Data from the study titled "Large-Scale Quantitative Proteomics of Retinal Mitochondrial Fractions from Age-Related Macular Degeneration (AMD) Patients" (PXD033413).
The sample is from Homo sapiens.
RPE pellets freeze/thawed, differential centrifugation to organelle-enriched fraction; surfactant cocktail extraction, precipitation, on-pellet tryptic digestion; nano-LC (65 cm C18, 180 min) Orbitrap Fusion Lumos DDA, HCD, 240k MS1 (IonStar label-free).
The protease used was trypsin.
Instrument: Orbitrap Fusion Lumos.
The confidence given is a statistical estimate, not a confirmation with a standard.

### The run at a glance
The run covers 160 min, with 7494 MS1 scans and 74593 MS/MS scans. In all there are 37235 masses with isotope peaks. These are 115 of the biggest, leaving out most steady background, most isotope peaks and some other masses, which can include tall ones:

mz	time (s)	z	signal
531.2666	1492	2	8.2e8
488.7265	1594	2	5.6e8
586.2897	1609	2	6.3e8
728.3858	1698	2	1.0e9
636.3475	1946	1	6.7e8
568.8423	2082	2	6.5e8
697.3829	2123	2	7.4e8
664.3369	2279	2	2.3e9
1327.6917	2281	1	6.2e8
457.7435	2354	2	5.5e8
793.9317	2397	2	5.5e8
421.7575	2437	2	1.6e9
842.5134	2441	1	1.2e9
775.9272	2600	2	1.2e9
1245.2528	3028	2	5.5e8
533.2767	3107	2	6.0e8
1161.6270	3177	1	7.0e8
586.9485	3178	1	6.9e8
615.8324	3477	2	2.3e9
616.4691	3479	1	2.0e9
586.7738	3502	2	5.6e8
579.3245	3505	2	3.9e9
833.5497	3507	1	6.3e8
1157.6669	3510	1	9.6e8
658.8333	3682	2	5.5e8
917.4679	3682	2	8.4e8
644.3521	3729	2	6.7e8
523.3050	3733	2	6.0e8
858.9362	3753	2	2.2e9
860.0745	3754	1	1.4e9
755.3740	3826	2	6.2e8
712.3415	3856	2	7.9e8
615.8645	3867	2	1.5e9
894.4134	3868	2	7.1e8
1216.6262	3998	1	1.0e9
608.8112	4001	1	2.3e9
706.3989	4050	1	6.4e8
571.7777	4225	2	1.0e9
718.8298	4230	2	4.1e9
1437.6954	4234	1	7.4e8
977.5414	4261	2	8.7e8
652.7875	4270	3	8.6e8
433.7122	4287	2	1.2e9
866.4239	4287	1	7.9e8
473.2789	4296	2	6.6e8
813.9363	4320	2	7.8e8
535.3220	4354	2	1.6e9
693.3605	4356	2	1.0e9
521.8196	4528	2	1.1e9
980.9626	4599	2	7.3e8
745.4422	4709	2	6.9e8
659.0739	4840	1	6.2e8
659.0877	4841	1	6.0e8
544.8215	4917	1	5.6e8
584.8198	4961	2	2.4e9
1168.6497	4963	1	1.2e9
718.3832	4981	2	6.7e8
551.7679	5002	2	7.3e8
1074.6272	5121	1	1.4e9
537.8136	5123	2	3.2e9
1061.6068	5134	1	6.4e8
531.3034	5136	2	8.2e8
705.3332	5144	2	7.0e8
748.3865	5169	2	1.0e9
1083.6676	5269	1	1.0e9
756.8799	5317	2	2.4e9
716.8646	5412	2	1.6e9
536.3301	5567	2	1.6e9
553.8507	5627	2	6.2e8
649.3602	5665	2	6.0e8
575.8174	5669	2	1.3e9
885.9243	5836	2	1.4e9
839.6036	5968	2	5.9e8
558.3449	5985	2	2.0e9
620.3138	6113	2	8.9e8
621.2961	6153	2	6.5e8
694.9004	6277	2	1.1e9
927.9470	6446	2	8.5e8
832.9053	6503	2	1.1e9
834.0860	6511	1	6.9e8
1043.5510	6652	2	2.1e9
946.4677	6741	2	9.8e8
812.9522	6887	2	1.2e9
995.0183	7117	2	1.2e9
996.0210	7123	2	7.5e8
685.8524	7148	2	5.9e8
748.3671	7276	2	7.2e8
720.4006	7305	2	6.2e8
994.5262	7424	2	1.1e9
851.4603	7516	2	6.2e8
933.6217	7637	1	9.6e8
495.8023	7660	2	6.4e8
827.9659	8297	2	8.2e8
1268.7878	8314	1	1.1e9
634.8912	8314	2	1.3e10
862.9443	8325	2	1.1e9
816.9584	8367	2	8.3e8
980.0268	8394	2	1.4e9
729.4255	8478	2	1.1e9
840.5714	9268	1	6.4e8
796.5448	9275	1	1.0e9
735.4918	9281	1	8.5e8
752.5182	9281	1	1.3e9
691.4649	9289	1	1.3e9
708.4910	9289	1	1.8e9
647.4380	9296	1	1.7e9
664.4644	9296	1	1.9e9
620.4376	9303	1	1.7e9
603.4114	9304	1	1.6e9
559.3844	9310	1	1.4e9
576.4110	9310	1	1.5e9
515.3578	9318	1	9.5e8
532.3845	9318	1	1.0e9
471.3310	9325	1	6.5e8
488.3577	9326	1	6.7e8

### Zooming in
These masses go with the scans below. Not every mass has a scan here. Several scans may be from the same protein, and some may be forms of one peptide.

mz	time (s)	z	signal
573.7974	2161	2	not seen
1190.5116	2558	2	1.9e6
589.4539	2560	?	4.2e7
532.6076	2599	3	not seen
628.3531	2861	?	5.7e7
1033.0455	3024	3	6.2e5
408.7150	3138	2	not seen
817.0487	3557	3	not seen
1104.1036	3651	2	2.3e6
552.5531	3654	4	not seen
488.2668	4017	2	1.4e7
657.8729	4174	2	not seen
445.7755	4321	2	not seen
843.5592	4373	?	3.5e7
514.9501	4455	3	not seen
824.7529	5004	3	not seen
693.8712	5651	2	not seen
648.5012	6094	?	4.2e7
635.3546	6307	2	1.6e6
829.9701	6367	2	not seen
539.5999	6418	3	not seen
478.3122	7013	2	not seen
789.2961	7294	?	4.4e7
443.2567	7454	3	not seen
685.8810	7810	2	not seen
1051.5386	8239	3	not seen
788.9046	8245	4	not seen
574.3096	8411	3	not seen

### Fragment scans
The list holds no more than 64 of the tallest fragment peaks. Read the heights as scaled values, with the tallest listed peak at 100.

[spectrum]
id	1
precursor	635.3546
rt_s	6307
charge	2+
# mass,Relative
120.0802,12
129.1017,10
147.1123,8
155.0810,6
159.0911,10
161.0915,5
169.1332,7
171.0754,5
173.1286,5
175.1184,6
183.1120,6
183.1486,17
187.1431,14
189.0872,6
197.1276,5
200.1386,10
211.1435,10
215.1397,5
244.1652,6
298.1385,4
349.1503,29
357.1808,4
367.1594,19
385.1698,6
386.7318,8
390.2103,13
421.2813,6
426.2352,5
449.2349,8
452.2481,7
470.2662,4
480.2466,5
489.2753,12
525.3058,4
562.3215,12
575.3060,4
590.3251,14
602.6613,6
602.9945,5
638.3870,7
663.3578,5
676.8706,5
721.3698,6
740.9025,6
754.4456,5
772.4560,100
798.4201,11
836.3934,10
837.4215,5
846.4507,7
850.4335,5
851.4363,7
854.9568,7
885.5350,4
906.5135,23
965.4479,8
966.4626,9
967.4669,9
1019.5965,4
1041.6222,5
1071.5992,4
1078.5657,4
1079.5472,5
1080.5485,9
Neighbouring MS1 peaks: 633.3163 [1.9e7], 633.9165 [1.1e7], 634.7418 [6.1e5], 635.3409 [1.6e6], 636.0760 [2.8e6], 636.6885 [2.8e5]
Top candidate: [-17.0265]-QVSSIPIISGGTK
Chance of being right: 99%
Source protein: Intermembrane lipid transfer protein VPS13C (VPS13C, Q709C8)
Labelled peaks: 772.4560 y8, 367.1594 b4-18, 562.3215 y6, 129.1017 y1-18, 147.1123 y1, 449.2349 y5, 386.7318 y8^2, 385.1698 b4, 183.1120 a2, 754.4456 y8-18, 480.2466 b5-18, 885.5350 y9, 298.1385 b3
Probable co-eluting peptide: VPLSQLLTSEDMTVSQR, charge 3, m/z 635.33; its peaks: 175.1184 y1, 197.1276 b2, 390.2103 y3, 489.2753 y4, 525.3058 b5, 590.3251 y5, 638.3870 b6, 836.3934 y7

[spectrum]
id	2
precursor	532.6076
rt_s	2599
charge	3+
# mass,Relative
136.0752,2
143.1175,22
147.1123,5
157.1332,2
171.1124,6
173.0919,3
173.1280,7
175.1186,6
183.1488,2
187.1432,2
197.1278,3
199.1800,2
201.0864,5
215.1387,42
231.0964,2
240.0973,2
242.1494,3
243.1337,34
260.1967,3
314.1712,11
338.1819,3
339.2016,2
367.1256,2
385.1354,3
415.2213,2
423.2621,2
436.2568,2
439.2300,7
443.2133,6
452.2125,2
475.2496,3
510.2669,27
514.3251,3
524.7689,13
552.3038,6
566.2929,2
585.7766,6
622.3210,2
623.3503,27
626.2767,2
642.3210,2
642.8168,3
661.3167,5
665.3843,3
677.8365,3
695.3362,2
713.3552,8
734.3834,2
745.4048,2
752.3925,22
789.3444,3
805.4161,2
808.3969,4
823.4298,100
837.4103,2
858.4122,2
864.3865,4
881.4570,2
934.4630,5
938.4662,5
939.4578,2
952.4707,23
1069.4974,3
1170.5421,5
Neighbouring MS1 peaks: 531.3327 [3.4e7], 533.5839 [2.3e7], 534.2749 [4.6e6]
Top candidate: GLAAITMDKEYQQK
Chance of being right: 99%
Source protein: Intermembrane lipid transfer protein VPS13C (VPS13C, Q709C8)
Labelled peaks: 823.4298 y6, 143.1175 a2, 713.3552 y12^2, 585.7766 y9^2, 171.1124 b2, 147.1123 y1, 1170.5421 y9, 242.1494 b3, 1069.4974 y8, 677.8365 y11^2, 642.8168 y10^2+i, 136.0752 immonium Y, 642.3210 y10^2, 695.3362 y5, 566.2929 y4, 805.4161 y6-18
Probable co-eluting peptide: LEAEIATYR, charge 2, m/z 533.28; its peaks: 175.1186 y1, 243.1337 b2, 314.1712 b3, 338.1819 y2, 439.2300 y3, 443.2133 b4, 510.2669 y4, 623.3503 y5, 752.3925 y6, 952.4707 y8

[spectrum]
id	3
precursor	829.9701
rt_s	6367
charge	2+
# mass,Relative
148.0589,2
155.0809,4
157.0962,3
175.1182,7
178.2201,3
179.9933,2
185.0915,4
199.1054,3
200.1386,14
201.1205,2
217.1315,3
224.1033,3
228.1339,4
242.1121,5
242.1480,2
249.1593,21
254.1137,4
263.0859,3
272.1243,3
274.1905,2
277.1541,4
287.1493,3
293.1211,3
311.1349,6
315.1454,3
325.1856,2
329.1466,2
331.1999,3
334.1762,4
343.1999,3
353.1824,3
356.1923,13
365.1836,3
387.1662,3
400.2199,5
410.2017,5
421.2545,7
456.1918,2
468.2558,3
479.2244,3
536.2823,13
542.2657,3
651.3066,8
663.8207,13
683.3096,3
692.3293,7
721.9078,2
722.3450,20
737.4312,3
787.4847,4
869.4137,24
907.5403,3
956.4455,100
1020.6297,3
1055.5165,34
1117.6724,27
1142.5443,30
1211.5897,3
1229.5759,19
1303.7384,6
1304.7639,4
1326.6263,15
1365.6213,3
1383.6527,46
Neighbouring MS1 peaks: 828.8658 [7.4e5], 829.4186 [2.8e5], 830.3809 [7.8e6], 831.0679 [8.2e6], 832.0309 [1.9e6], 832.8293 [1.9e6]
Top candidate: NIQWPLGIVAVHPSK
Chance of being right: 85%
Source protein: Low-density lipoprotein receptor-related protein 2 (LRP2, P98164)
Labelled peaks: 1117.6724 y11, 200.1386 a2, 356.1923 b3, 1303.7384 y12, 228.1339 b2, 468.2558 y4, 1020.6297 y10, 737.4312 y7, 331.1999 y3, 907.5403 y9, 542.2657 b4

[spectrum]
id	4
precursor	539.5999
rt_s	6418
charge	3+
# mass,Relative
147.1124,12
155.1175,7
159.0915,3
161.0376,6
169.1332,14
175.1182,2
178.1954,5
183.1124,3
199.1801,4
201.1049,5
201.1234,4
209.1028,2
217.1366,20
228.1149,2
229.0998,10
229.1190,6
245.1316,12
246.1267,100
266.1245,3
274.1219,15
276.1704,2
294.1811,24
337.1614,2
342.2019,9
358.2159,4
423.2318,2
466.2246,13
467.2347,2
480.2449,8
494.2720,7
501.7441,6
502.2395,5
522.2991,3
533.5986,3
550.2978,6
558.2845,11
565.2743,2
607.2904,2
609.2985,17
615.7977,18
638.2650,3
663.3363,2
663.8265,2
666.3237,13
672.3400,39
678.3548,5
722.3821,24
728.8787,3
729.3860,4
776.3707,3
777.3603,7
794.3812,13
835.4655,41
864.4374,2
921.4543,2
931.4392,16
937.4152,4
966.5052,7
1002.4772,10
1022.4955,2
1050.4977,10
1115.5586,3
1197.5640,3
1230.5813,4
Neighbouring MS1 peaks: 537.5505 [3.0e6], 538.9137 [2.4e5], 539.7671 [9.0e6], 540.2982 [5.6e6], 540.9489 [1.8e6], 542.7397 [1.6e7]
Top candidate: C[+57.0215]ILDLAHQWGEFK
Chance of being right: 99%
Source protein: Branched-chain-amino-acid aminotransferase, cytosolic (BCAT1, P54687)
Labelled peaks: 246.1267 a2, 672.3400 y11^2, 294.1811 y2, 615.7977 y10^2, 931.4392 y7, 274.1219 b2, 666.3237 y5, 794.3812 y6, 466.2246 y7^2, 147.1124 y1, 558.2845 y9^2, 1002.4772 y8, 342.2019 internal ILD, 480.2449 y4, 777.3603 y6-17, 501.7441 y8^2, 229.1190 internal LD, 1230.5813 y10, 729.3860 y12^2+i, 201.1234 internal LD-28, 776.3707 y6-18, 266.1245 internal HQ, 533.5986 parent-18^3, 159.0915 immonium W, 1115.5586 y9, 728.8787 y12^2, 276.1704 y2-18, 663.3363 y11-18^2, 209.1028 internal AH, 467.2347 b8-18^2, 663.8265 y11-17^2, 337.1614 internal AHQ, 607.2904 y10-17^2
Probable co-eluting peptide: LMLLDATFR, charge 2, m/z 540.30; its peaks: 175.1182 y1, 245.1316 b2, 358.2159 b3, 423.2318 y3, 494.2720 y4, 609.2985 y5, 722.3821 y6, 835.4655 y7, 966.5052 y8

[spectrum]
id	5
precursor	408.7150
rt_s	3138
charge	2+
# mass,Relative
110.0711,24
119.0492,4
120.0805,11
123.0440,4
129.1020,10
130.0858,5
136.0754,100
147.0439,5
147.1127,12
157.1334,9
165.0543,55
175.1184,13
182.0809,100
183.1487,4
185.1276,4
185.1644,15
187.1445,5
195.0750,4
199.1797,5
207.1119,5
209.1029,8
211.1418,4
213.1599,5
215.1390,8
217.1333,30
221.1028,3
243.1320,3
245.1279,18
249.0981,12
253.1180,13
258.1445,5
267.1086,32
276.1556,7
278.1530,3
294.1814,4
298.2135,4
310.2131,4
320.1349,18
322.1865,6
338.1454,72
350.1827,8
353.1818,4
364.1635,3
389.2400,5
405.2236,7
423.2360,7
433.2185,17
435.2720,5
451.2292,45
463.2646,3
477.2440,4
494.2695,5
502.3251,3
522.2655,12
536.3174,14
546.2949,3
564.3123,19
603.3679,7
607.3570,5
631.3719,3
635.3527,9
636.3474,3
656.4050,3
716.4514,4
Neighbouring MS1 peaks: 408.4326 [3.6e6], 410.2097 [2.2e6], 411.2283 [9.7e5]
Top candidate: EHALLAY
Chance of being right: 95%
Source protein: Elongation factor 1-alpha 1 (EEF1A1, P68104) (or a close relative)
Labelled peaks: 136.0754 immonium Y, 182.0809 y1, 338.1454 b3, 451.2292 b4, 267.1086 b2, 110.0711 immonium H, 564.3123 b5, 320.1349 b3-18, 433.2185 b4-18, 536.3174 a5, 253.1180 y2, 249.0981 b2-18, 157.1334 internal AL-28, 635.3527 b6, 209.1029 internal HA, 423.2360 a4, 322.1865 internal HAL, 607.3570 a6, 435.2720 internal HALL, 298.2135 internal ALL, 185.1276 internal AL

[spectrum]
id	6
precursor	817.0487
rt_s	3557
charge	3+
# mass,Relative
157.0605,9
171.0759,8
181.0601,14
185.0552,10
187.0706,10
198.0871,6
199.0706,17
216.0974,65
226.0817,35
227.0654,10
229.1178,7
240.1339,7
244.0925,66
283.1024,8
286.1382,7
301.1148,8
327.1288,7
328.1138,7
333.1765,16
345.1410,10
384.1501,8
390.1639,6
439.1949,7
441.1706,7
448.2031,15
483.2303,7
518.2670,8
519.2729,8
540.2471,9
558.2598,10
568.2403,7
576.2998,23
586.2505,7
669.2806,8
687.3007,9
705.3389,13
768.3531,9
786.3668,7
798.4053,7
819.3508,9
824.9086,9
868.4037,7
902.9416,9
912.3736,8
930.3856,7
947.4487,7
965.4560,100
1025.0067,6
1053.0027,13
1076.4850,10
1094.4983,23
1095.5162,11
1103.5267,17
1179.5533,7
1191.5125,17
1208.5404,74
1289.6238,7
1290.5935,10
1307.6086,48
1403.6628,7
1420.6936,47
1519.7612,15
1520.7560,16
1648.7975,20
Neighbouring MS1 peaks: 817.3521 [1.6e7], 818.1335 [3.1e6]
Top candidate: NETGGGEGVEVLVNEPYEKDGEK
Chance of being right: 99%
Source protein: Phosphatidylinositol transfer protein alpha isoform (PITPNA, Q00169)
Labelled peaks: 965.4560 y8, 1208.5404 y10, 244.0925 b2, 216.0974 a2, 1307.6086 y11, 1420.6936 y12, 226.0817 b2-18, 1094.4983 y9, 576.2998 y5, 1648.7975 y14, 1103.5267 y21^2, 1191.5125 y10-17, 333.1765 y3, 1520.7560 y13+i, 1519.7612 y13, 448.2031 y4, 1053.0027 y20^2, 705.3389 y6, 187.0706 internal GE, 1076.4850 y9-18, 1290.5935 y11-17, 345.1410 b3, 227.0654 b2-17, 824.9086 y14^2, 912.3736 b10-18, 301.1148 internal GGGE, 384.1501 b4-18, 328.1138 b3-17, 229.1178 internal VE, 868.4037 y7, 930.3856 b10, 1403.6628 y12-17, 947.4487 y8-18, 327.1288 b3-18, 483.2303 y8^2, 286.1382 internal EGV, 441.1706 b5-18, 390.1639 internal EPY

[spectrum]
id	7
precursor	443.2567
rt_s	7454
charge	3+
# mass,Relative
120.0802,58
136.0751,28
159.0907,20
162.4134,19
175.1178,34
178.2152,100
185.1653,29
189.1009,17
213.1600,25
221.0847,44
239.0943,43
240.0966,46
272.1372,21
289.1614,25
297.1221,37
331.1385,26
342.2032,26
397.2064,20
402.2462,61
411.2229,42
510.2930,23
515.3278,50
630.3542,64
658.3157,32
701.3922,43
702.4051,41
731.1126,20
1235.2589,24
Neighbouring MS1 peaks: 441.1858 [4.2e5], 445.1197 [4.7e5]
Top candidate: VLESVVADLLNR
Chance of being right: 99%
Source protein: Intermembrane lipid transfer protein VPS13C (VPS13C, Q709C8)
Labelled peaks: 630.3542 y5, 402.2462 y3, 515.3278 y4, 701.3922 y6, 411.2229 b4-18, 175.1178 y1, 185.1653 a2, 342.2032 b3, 213.1600 b2, 289.1614 y2, 510.2930 b5-18, 272.1372 y2-17

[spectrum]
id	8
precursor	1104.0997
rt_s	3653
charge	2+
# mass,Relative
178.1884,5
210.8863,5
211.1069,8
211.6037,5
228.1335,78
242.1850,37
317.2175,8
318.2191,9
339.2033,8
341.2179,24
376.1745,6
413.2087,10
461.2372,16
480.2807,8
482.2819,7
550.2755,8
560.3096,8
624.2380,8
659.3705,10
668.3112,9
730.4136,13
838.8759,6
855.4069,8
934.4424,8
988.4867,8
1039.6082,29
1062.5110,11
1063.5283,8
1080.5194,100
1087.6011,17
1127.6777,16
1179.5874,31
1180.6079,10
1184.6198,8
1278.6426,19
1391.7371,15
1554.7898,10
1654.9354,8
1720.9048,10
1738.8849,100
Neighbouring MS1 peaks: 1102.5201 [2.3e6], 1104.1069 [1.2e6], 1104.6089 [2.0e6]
Top candidate: INLKPSYLVVPQTGFHHEK
Chance of being right: 99%
Source protein: Intermembrane lipid transfer protein VPS13C (VPS13C, Q709C8)
Labelled peaks: 1080.5194 y9, 1738.8849 y15, 228.1335 b2, 242.1850 internal LK, 1179.5874 y10, 341.2179 b3, 1278.6426 y11, 461.2372 internal PSYL, 1127.6777 b10, 1391.7371 y12, 1062.5110 y9-18, 1554.7898 y13, 659.3705 internal PSYLVV, 413.2087 y3, 668.3112 internal PQTGFH, 211.1069 b2-17, 560.3096 internal PSYLV, 855.4069 y7, 550.2755 y4

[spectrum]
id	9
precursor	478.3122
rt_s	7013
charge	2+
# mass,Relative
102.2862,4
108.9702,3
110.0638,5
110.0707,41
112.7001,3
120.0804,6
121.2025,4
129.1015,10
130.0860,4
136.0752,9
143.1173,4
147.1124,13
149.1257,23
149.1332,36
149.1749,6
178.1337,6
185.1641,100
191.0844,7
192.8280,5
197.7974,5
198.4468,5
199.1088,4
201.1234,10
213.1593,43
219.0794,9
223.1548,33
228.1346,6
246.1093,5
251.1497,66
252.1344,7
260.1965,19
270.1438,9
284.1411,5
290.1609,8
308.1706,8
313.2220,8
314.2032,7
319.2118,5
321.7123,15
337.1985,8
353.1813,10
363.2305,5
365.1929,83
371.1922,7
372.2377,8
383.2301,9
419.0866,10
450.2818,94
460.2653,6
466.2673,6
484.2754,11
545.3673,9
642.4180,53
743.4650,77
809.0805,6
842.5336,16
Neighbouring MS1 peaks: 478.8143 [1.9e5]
Top candidate: IVTPATILK
Chance of being right: 99%
Source protein: Branched-chain-amino-acid aminotransferase, cytosolic (BCAT1, P54687)
Labelled peaks: 185.1641 a2, 743.4650 y7, 642.4180 y6, 213.1593 b2, 260.1965 y2, 842.5336 y8, 321.7123 y6^2, 147.1124 y1, 129.1015 y1-18, 545.3673 y5, 270.1438 internal TPA, 383.2301 internal PATI, 372.2377 y7^2, 371.1922 internal TPAT, 252.1344 internal TPA-18, 314.2032 b3, 363.2305 y7-18^2, 130.0860 y1-17

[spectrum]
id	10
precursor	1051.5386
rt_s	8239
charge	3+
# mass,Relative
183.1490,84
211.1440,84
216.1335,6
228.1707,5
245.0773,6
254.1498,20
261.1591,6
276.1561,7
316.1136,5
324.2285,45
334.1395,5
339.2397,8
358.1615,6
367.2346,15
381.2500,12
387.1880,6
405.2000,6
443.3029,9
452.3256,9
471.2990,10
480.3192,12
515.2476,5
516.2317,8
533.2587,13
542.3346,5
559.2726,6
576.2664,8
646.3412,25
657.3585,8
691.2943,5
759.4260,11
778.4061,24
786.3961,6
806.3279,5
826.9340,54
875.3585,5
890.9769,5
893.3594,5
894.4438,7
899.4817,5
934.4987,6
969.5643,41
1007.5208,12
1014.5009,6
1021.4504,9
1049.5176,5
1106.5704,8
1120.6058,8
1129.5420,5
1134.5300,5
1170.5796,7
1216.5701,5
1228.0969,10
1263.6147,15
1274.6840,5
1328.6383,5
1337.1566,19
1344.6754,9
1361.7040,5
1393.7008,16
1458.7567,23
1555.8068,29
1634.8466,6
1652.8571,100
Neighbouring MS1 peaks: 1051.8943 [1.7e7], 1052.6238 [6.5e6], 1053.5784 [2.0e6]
Top candidate: GVPIIFADELDDSKPPPSSSMPLILQEEK
Chance of being right: 99%
Source protein: Dystroglycan 1 (DAG1, Q14118)
Labelled peaks: 1652.8571 y15, 183.1490 internal PI-28, 211.1440 internal PI, 826.9340 y15^2, 324.2285 internal PII, 969.5643 y8, 1555.8068 y14, 646.3412 y5, 778.4061 y14^2, 1458.7567 y13, 254.1498 b3, 1337.1566 y24^2, 1393.7008 y25^2, 367.2346 b4, 1263.6147 y23^2, 533.2587 y4, 480.3192 b5, 759.4260 y6, 1228.0969 y22^2, 471.2990 internal PIIF, 1344.6754 y12-17, 452.3256 a5, 516.2317 y4-17, 339.2397 a4, 657.3585 internal PIIFAD, 276.1561 y2, 1170.5796 y21^2, 934.4987 y17^2, 1634.8466 y15-18, 387.1880 y3-18, 261.1591 internal IF, 245.0773 internal DE, 405.2000 y3, 358.1615 internal DEL, 216.1335 internal SK, 542.3346 internal PIIFA, 334.1395 internal FAD, 1049.5176 y19^2, 1361.7040 y12, 515.2476 y4-18, 1328.6383 y24-17^2, 316.1136 internal ADE, 890.9769 y16^2, 1274.6840 y11

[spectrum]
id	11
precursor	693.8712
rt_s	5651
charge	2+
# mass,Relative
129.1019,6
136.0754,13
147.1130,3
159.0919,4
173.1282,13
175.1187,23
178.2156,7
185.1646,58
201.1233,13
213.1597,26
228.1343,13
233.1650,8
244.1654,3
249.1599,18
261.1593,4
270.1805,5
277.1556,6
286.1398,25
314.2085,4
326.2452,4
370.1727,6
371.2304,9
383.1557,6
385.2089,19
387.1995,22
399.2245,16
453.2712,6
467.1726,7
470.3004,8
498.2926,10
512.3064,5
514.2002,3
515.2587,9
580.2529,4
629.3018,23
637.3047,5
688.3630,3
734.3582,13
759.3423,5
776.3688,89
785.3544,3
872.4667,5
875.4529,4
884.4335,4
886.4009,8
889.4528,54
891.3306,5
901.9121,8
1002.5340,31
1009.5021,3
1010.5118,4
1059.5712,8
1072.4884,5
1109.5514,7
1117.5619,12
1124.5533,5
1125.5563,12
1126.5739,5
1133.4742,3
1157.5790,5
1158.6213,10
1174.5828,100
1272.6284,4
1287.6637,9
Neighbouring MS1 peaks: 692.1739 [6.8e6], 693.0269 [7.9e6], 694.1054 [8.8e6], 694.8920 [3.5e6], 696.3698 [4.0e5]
Top candidate: VLGDLIFNQPDR
Chance of being right: 99%
Source protein: Dephospho-CoA kinase domain-containing protein (DCAKD, Q8WVC6)
Labelled peaks: 1174.5828 y10, 776.3688 y6, 185.1646 a2, 889.4528 y7, 1002.5340 y8, 213.1597 b2, 286.1398 internal LGD, 629.3018 y5, 175.1187 y1, 387.1995 y3, 385.2089 b4, 399.2245 internal LGDL, 1117.5619 y9, 498.2926 b5, 515.2587 y4, 1287.6637 y11, 233.1650 internal IF-28, 470.3004 a5, 370.1727 y3-17, 270.1805 b3, 759.3423 y6-17, 261.1593 internal IF

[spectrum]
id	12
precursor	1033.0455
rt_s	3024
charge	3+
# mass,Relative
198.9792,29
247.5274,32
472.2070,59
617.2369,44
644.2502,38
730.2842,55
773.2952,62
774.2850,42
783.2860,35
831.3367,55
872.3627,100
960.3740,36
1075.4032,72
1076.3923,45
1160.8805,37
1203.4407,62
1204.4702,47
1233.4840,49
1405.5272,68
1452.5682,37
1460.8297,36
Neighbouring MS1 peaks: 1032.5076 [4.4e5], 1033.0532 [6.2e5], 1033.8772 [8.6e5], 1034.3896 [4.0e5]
Top candidate: C[+39.9949]IYSHEVC[+57.0215]NGVDDC[+57.0215]GDGTDETEEHC[+57.0215]R
Chance of being right: 35%
Source protein: Low-density lipoprotein receptor-related protein 2 (LRP2, P98164), if the peptide is right
Labelled peaks: 872.3627 b7, 1075.4032 y8, 1405.5272 y12, 773.2952 b6, 1203.4407 b10, 472.2070 y3, 831.3367 y6, 730.2842 y5, 1233.4840 y10, 617.2369 y10^2, 774.2850 y13-18^2, 644.2502 b5, 960.3740 y7, 783.2860 y13^2

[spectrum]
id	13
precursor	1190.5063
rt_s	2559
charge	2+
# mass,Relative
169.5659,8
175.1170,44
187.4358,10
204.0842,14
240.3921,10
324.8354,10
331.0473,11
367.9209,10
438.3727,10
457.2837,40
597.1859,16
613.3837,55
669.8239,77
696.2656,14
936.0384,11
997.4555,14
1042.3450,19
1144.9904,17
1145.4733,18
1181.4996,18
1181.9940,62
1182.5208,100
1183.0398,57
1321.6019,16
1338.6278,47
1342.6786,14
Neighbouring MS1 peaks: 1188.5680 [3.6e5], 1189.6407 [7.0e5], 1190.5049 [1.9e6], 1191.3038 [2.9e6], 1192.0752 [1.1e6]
Top candidate: GSYEC[+57.0215]VC[+57.0215]ADGFTSMSDRPGKR
Chance of being right: 90%
Source protein: Low-density lipoprotein receptor-related protein 2 (LRP2, P98164)
Labelled peaks: 669.8239 y12^2, 1181.9940 parent-17^2, 613.3837 y5, 1338.6278 y12, 175.1170 y1, 457.2837 y4, 1042.3450 b9, 1181.4996 parent-18^2, 597.1859 b5, 1321.6019 y12-17, 696.2656 b6

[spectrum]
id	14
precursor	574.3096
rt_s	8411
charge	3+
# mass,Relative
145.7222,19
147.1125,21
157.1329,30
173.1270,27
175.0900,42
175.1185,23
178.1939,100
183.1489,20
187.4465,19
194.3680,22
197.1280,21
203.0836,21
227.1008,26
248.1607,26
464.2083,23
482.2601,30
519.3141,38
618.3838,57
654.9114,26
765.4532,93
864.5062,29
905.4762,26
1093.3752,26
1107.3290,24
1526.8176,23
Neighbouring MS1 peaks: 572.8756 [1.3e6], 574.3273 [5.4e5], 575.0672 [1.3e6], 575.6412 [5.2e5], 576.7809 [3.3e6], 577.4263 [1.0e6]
Top candidate: AMITDPEVVFVASLTK
Chance of being right: 90%
Source protein: Intermembrane lipid transfer protein VPS13C (VPS13C, Q709C8)
Labelled peaks: 765.4532 y7, 618.3838 y6, 175.0900 a2, 519.3141 y5, 864.5062 y8, 248.1607 y2, 227.1008 internal PE, 203.0836 b2, 147.1125 y1

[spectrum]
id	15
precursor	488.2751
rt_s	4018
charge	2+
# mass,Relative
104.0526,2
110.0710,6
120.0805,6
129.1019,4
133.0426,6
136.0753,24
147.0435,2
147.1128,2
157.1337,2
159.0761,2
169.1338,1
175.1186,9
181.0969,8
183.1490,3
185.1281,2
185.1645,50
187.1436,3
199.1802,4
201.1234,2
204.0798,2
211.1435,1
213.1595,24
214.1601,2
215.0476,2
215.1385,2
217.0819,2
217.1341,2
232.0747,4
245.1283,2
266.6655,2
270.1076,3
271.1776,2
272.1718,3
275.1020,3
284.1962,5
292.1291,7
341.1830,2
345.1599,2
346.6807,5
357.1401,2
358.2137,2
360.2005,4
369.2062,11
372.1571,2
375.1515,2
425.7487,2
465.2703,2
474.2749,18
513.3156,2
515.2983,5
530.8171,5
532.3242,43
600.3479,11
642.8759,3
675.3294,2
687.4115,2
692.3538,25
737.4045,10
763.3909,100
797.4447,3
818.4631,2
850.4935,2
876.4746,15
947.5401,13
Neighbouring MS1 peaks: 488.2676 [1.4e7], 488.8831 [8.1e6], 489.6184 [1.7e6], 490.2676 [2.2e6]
Top candidate: VLAC[+57.0215]PFLR
Chance of being right: 99%
Source protein: Intermembrane lipid transfer protein VPS13C (VPS13C, Q709C8)
Labelled peaks: 763.3909 y6, 185.1645 a2, 532.3242 y4, 692.3538 y5, 213.1595 b2, 876.4746 y7, 175.1186 y1, 120.0805 immonium F, 133.0426 immonium C(cam), 346.6807 y5^2, 284.1962 b3, 515.2983 y4-17, 232.0747 internal AC[+57.0215], 345.1599 internal LAC[+57.0215], 204.0798 internal AC[+57.0215]-28, 245.1283 internal PF, 157.1337 internal LA-28, 185.1281 internal LA, 266.6655 y4^2, 675.3294 y5-17, 217.1341 internal PF-28, 358.2137 internal PFL, 271.1776 y2-17
Probable co-eluting peptide: YQILPLHSQIPR, charge 3, m/z 488.95; its peaks: 272.1718 y2, 292.1291 b2, 513.3156 y4, 600.3479 y5, 737.4045 y6, 850.4935 y7, 947.5401 y8

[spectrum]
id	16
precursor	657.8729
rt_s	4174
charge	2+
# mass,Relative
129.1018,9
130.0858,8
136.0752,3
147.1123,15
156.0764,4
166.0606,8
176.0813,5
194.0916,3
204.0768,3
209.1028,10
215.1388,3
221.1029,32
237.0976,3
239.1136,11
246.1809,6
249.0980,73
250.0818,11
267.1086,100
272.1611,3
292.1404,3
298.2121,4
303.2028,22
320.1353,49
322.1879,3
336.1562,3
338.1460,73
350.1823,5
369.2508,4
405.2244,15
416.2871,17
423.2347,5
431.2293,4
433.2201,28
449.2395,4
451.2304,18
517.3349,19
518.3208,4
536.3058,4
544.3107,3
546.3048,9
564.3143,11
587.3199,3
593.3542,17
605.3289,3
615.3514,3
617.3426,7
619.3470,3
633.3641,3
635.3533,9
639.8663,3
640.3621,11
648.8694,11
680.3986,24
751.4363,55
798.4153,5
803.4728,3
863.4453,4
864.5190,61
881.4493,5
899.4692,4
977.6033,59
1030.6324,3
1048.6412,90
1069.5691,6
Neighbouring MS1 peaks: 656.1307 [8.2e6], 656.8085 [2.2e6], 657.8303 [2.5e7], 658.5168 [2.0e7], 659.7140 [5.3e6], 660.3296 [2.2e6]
Against scan 5, this peptide measures about 498.32 Da heavier. Recurring here: that scan's b2, b3, b4, b5 and b6. Shifted by that mass: scan 5's y1 to 680.3986 (y6 here), y2 to 751.4363 (y7 here).
Top candidate: EHALLAYTLGVK
Chance of being right: 99%
Source protein: Elongation factor 1-alpha 1 (EEF1A1, P68104) (or a close relative)
Labelled peaks: 267.1086 b2, 1048.6412 y10, 249.0980 b2-18, 338.1460 b3, 864.5190 y8, 977.6033 y9, 751.4363 y7, 320.1353 b3-18, 433.2201 b4-18, 680.3986 y6, 303.2028 y3, 517.3349 y5, 451.2304 b4, 416.2871 y4, 593.3542 y11^2, 147.1123 y1, 648.8694 parent-18^2, 564.3143 b5, 239.1136 a2, 209.1028 internal HA, 546.3048 b5-18, 635.3533 b6, 129.1018 y1-18, 130.0858 y1-17, 617.3426 b6-18, 1069.5691 b10, 246.1809 y2, 798.4153 b7, 881.4493 b8-18, 423.2347 a4, 899.4692 b8, 298.2121 internal ALL, 369.2508 internal ALLA, 449.2395 internal LAYT, 336.1562 internal AYT, 272.1611 internal TLG, 322.1879 internal HAL, 1030.6324 y10-18, 136.0752 immonium Y, 215.1388 internal TL

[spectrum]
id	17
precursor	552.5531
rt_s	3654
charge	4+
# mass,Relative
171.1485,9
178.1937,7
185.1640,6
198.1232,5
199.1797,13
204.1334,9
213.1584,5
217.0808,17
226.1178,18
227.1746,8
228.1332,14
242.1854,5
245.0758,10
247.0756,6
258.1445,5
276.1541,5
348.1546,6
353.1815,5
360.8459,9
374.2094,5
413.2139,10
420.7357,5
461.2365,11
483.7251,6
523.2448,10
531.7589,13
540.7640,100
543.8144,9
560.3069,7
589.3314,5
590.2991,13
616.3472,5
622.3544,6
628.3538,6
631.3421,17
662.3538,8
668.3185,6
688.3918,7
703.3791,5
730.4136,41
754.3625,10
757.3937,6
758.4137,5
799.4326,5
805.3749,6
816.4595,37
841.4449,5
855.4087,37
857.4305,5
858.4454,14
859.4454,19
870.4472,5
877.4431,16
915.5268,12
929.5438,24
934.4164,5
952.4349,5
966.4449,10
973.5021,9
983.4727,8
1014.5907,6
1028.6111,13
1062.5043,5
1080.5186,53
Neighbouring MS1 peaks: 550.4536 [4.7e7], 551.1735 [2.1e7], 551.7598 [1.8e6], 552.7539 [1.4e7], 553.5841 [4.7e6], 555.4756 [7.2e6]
Same neutral mass as scan 8, at another charge and at about the same time. The peaks in common include that scan's b2, y3, y7 and y9.
Top candidate: INLKPSYLVVPQTGFHHEK
Chance of being right: 99%
Source protein: Intermembrane lipid transfer protein VPS13C (VPS13C, Q709C8)
Labelled peaks: 540.7640 y9^2, 1080.5186 y9, 816.4595 b7, 855.4087 y7, 929.5438 b8, 226.1178 internal PQ, 228.1332 b2, 590.2991 y10^2, 531.7589 y9-18^2, 1028.6111 b9, 461.2365 internal PSYL, 754.3625 y6, 966.4449 y8-17, 413.2139 y3, 360.8459 y9^3, 983.4727 y8, 560.3069 internal PSYLV, 185.1640 internal LV-28, 483.7251 y8-17^2, 668.3185 internal PQTGFH, 348.1546 internal PSY, 799.4326 b7-17, 213.1584 internal LV, 198.1232 internal PQ-28, 258.1445 y2-18, 1062.5043 y9-18, 276.1541 y2, 242.1854 internal LK

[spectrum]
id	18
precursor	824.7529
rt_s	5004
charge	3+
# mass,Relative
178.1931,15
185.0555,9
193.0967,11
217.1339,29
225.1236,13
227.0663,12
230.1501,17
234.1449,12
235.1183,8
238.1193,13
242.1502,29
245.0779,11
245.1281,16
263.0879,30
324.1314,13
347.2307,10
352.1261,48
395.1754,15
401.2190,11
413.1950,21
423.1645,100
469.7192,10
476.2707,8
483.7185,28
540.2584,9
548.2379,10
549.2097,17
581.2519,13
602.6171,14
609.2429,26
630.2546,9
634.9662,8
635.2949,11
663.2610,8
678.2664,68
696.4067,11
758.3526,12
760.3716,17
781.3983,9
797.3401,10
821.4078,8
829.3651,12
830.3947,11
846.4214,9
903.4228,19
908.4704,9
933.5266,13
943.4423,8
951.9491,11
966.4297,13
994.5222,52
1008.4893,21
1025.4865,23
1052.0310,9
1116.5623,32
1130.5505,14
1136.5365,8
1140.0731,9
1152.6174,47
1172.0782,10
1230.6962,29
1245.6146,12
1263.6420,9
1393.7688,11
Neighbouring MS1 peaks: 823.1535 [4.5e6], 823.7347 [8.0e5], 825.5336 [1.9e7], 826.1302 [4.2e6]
Top candidate: FQHPSTMHILQPMDIHVELAK
Chance of being right: 90%
Source protein: Intermembrane lipid transfer protein VPS13C (VPS13C, Q709C8)
Labelled peaks: 1152.6174 y10, 483.7185 b8^2, 413.1950 b3, 966.4297 b8, 829.3651 b7, 696.4067 y6, 1393.7688 y12, 540.2584 b9^2, 1263.6420 y11-17
Probable co-eluting peptide: IQEDPSLC[+57.0215]GDKPSISAVTVELSK, charge 3, m/z 825.09; its peaks: 234.1449 y2, 242.1502 b2, 347.2307 y3, 476.2707 y4, 933.5266 y9, 1230.6962 y12

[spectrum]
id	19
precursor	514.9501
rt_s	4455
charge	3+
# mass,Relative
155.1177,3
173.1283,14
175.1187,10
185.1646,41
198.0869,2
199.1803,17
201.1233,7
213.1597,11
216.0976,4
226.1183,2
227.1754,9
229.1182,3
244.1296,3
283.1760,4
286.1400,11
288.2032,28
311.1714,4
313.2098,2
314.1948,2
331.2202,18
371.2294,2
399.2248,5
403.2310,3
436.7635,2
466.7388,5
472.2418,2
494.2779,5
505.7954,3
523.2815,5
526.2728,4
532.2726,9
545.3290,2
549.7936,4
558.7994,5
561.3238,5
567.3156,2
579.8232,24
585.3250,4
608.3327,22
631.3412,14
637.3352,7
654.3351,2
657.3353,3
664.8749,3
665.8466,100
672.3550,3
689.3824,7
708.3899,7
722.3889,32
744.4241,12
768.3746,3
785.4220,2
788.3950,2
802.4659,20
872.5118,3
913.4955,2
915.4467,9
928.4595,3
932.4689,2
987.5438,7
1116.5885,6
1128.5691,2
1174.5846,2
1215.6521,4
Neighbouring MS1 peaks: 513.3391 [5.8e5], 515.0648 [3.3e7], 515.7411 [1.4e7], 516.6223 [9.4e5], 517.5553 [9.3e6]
Relative to scan 11, this peptide measures about 156.10 Da heavier. Recurring here: scan 11's b2 and y1. Moved by the same mass: scan 11's y6 to 932.4689 (y7 here).
Top candidate: VLGDLIFNQPDRR
Chance of being right: 99%
Source protein: Dephospho-CoA kinase domain-containing protein (DCAKD, Q8WVC6)
Labelled peaks: 665.8466 y11^2, 185.1646 a2, 722.3889 y12^2, 579.8232 y9^2, 331.2202 y2, 199.1803 internal LI-28, 213.1597 b2, 286.1400 internal LGD, 175.1187 y1, 227.1754 internal LI, 915.4467 y7-17, 201.1233 internal DL-28, 637.3352 y10^2, 523.2815 y8^2, 466.7388 y7^2, 399.2248 internal LGDL, 526.2728 y4-17, 768.3746 y6-17, 229.1182 internal DL, 657.3353 y11-17^2, 226.1183 internal QP, 313.2098 y2-18, 932.4689 y7, 654.3351 y5-17, 314.1948 y2-17

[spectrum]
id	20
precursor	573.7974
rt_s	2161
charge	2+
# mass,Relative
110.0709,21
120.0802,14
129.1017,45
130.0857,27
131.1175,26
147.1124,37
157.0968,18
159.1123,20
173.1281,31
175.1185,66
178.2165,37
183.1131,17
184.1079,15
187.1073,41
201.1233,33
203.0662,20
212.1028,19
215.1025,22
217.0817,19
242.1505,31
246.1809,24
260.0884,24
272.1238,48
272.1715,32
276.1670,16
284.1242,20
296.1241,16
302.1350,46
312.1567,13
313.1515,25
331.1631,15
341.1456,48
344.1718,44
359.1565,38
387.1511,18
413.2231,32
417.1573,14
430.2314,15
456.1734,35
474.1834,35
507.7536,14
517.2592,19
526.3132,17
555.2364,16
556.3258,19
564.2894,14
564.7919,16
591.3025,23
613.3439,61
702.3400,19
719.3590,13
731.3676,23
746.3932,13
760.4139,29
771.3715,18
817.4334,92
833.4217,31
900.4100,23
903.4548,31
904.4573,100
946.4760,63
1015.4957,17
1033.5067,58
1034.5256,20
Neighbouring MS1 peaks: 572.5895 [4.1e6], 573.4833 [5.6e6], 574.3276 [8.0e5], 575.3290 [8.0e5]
Top candidate: LSEGFSIHTR
Chance of being right: 99%
Source protein: Proteasome subunit beta type-1 (PSMB1, P20618)
Labelled peaks: 817.4334 y7, 175.1185 y1, 946.4760 y8, 613.3439 y5, 1033.5067 y9, 201.1233 b2, 413.2231 y3, 173.1281 a2, 760.4139 y6, 110.0709 immonium H, 517.2592 y9^2, 526.3132 y4, 1015.4957 y9-18, 183.1131 b2-18, 276.1670 y2, 564.7919 parent-18^2, 120.0802 immonium F, 312.1567 b3-18

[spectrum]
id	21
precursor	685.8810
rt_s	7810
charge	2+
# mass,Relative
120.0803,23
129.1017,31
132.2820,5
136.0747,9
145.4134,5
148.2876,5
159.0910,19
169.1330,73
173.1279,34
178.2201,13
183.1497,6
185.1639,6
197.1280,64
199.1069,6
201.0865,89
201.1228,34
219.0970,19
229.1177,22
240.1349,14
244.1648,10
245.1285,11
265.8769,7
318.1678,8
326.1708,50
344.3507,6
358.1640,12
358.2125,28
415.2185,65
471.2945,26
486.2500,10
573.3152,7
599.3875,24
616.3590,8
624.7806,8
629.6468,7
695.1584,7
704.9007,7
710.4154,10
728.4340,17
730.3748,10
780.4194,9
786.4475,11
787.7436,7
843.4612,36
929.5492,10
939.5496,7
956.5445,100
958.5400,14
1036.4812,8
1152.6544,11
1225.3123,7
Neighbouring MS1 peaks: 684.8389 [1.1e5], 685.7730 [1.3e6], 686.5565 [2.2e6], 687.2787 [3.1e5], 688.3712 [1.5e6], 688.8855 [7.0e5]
Top candidate: DLEKPFLLPVEA
Chance of being right: 99%
Source protein: Elongation factor Tu, mitochondrial (TUFM, P49411)
Labelled peaks: 956.5445 b8, 201.0865 y2-18, 169.1330 internal PV-28, 415.2185 y4, 197.1280 internal PV, 326.1708 internal PVE, 843.4612 b7, 201.1228 a2, 358.2125 internal PFL, 471.2945 internal PFLL, 120.0803 immonium F, 229.1177 b2, 219.0970 y2, 358.1640 b3, 1152.6544 b10, 245.1285 internal PF, 486.2500 b4, 730.3748 b6, 318.1678 y3

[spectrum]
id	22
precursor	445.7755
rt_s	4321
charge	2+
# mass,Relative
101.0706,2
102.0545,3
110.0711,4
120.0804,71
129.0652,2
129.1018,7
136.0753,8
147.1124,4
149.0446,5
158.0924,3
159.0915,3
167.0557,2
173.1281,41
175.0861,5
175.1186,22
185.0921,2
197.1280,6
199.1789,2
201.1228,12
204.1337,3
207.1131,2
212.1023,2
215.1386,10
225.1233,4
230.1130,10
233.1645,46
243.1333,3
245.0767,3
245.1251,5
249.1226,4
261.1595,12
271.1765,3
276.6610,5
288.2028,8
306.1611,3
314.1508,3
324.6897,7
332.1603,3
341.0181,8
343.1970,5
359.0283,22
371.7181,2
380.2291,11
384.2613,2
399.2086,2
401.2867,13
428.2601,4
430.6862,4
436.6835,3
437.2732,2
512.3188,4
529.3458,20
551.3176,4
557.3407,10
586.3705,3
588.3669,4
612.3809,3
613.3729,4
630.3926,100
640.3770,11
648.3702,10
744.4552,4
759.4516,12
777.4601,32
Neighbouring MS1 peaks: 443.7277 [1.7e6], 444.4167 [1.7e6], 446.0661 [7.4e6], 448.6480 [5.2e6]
Top candidate: LFTQILR
Chance of being right: 99%
Source protein: Ras-related protein R-Ras (RRAS, P10301)
Labelled peaks: 630.3926 y5, 120.0804 immonium F, 233.1645 a2, 777.4601 y6, 175.1186 y1, 529.3458 y4, 401.2867 y3, 759.4516 y6-18, 261.1595 b2, 380.2291 y6-18^2, 230.1130 internal TQ, 288.2028 y2, 343.1970 internal TQI, 512.3188 y4-17, 249.1226 internal FT, 271.1765 y2-17, 612.3809 y5-18, 158.0924 y1-17, 101.0706 immonium Q, 384.2613 y3-17, 212.1023 internal TQ-18

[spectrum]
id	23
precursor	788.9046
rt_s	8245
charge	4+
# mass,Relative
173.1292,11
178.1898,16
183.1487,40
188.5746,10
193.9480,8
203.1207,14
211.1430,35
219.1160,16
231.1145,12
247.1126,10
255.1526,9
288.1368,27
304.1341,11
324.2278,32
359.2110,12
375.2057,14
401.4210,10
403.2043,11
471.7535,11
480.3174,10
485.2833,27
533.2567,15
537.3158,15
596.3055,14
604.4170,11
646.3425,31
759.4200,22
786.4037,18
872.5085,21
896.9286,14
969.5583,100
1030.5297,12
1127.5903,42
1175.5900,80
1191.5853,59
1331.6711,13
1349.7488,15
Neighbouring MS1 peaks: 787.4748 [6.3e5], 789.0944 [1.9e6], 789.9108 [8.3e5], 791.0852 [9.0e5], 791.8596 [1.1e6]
Same neutral mass as scan 10, in a different charge state and at about the same time. Recurring here: that scan's b5, y4, y5, y6 and y8.
Top candidate: GVPIIFADELDDSKPPPSSSMPLILQEEK
Chance of being right: 60%
Source protein: Dystroglycan 1 (DAG1, Q14118), if the peptide is right
Labelled peaks: 969.5583 y8, 324.2278 internal PII, 646.3425 y5, 485.2833 y8^2, 759.4200 y6, 872.5085 y7, 533.2567 y4, 480.3174 b5

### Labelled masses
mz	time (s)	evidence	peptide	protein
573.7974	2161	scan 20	LSEGFSIHTR	PSMB1
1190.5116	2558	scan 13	GSYEC[+57.0215]VC[+57.0215]ADGFTSMSDRPGKR	LRP2
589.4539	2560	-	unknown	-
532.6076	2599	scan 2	GLAAITMDKEYQQK	VPS13C
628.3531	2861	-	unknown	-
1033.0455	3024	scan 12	C[+39.9949]IYSHEVC[+57.0215]NGVDDC[+57.0215]GDGTDETEEHC[+57.0215]R (only a guess)	LRP2, if the peptide is right
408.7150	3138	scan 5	EHALLAY	EEF1A1 (or a close relative)
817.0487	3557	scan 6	NETGGGEGVEVLVNEPYEKDGEK	PITPNA
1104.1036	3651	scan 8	INLKPSYLVVPQTGFHHEK	VPS13C
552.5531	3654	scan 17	INLKPSYLVVPQTGFHHEK	VPS13C
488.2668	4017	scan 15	VLAC[+57.0215]PFLR	VPS13C
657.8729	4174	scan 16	EHALLAYTLGVK	EEF1A1 (or a close relative)
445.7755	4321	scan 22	LFTQILR	RRAS
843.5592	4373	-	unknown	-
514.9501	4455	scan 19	VLGDLIFNQPDRR	DCAKD
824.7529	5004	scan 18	FQHPSTMHILQPMDIHVELAK	VPS13C
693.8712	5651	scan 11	VLGDLIFNQPDR	DCAKD
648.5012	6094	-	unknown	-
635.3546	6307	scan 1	[-17.0265]-QVSSIPIISGGTK	VPS13C
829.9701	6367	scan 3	NIQWPLGIVAVHPSK	LRP2
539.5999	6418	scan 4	C[+57.0215]ILDLAHQWGEFK	BCAT1
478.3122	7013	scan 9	IVTPATILK	BCAT1
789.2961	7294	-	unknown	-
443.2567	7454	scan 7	VLESVVADLLNR	VPS13C
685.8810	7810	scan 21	DLEKPFLLPVEA	TUFM
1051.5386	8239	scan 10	GVPIIFADELDDSKPPPSSSMPLILQEEK	DAG1
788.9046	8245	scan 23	GVPIIFADELDDSKPPPSSSMPLILQEEK (uncertain)	DAG1, if the peptide is right
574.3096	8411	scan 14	AMITDPEVVFVASLTK	VPS13C

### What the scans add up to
- Scans 1, 2, 7, 8, 14, 15, 17 and 18: 7 peptides of Intermembrane lipid transfer protein VPS13C (VPS13C, Q709C8). These scans cover residues 2-13, 692-710, 772-792, 846-858, 2107-2122, 2156-2163 and 3488-3501 of its 3753 residues.
- Scans 3 and 13: 2 peptides of Low-density lipoprotein receptor-related protein 2 (LRP2, P98164). These scans cover residues 1682-1696 and 4026-4046 of its 4655 residues. Scan 12 may belong here too.
- Scans 4 and 9: 2 peptides of Branched-chain-amino-acid aminotransferase, cytosolic (BCAT1, P54687). These scans cover residues 31-39 and 293-305 of its 386 residues.
- Scans 5 and 16: 2 peptides of Elongation factor 1-alpha 1 (EEF1A1, P68104). These scans cover residues 135-146 of its 462 residues. Each could also come from a close relative.
- Scans 11 and 19: 2 peptides of Dephospho-CoA kinase domain-containing protein (DCAKD, Q8WVC6). These scans cover residues 68-80 of its 231 residues.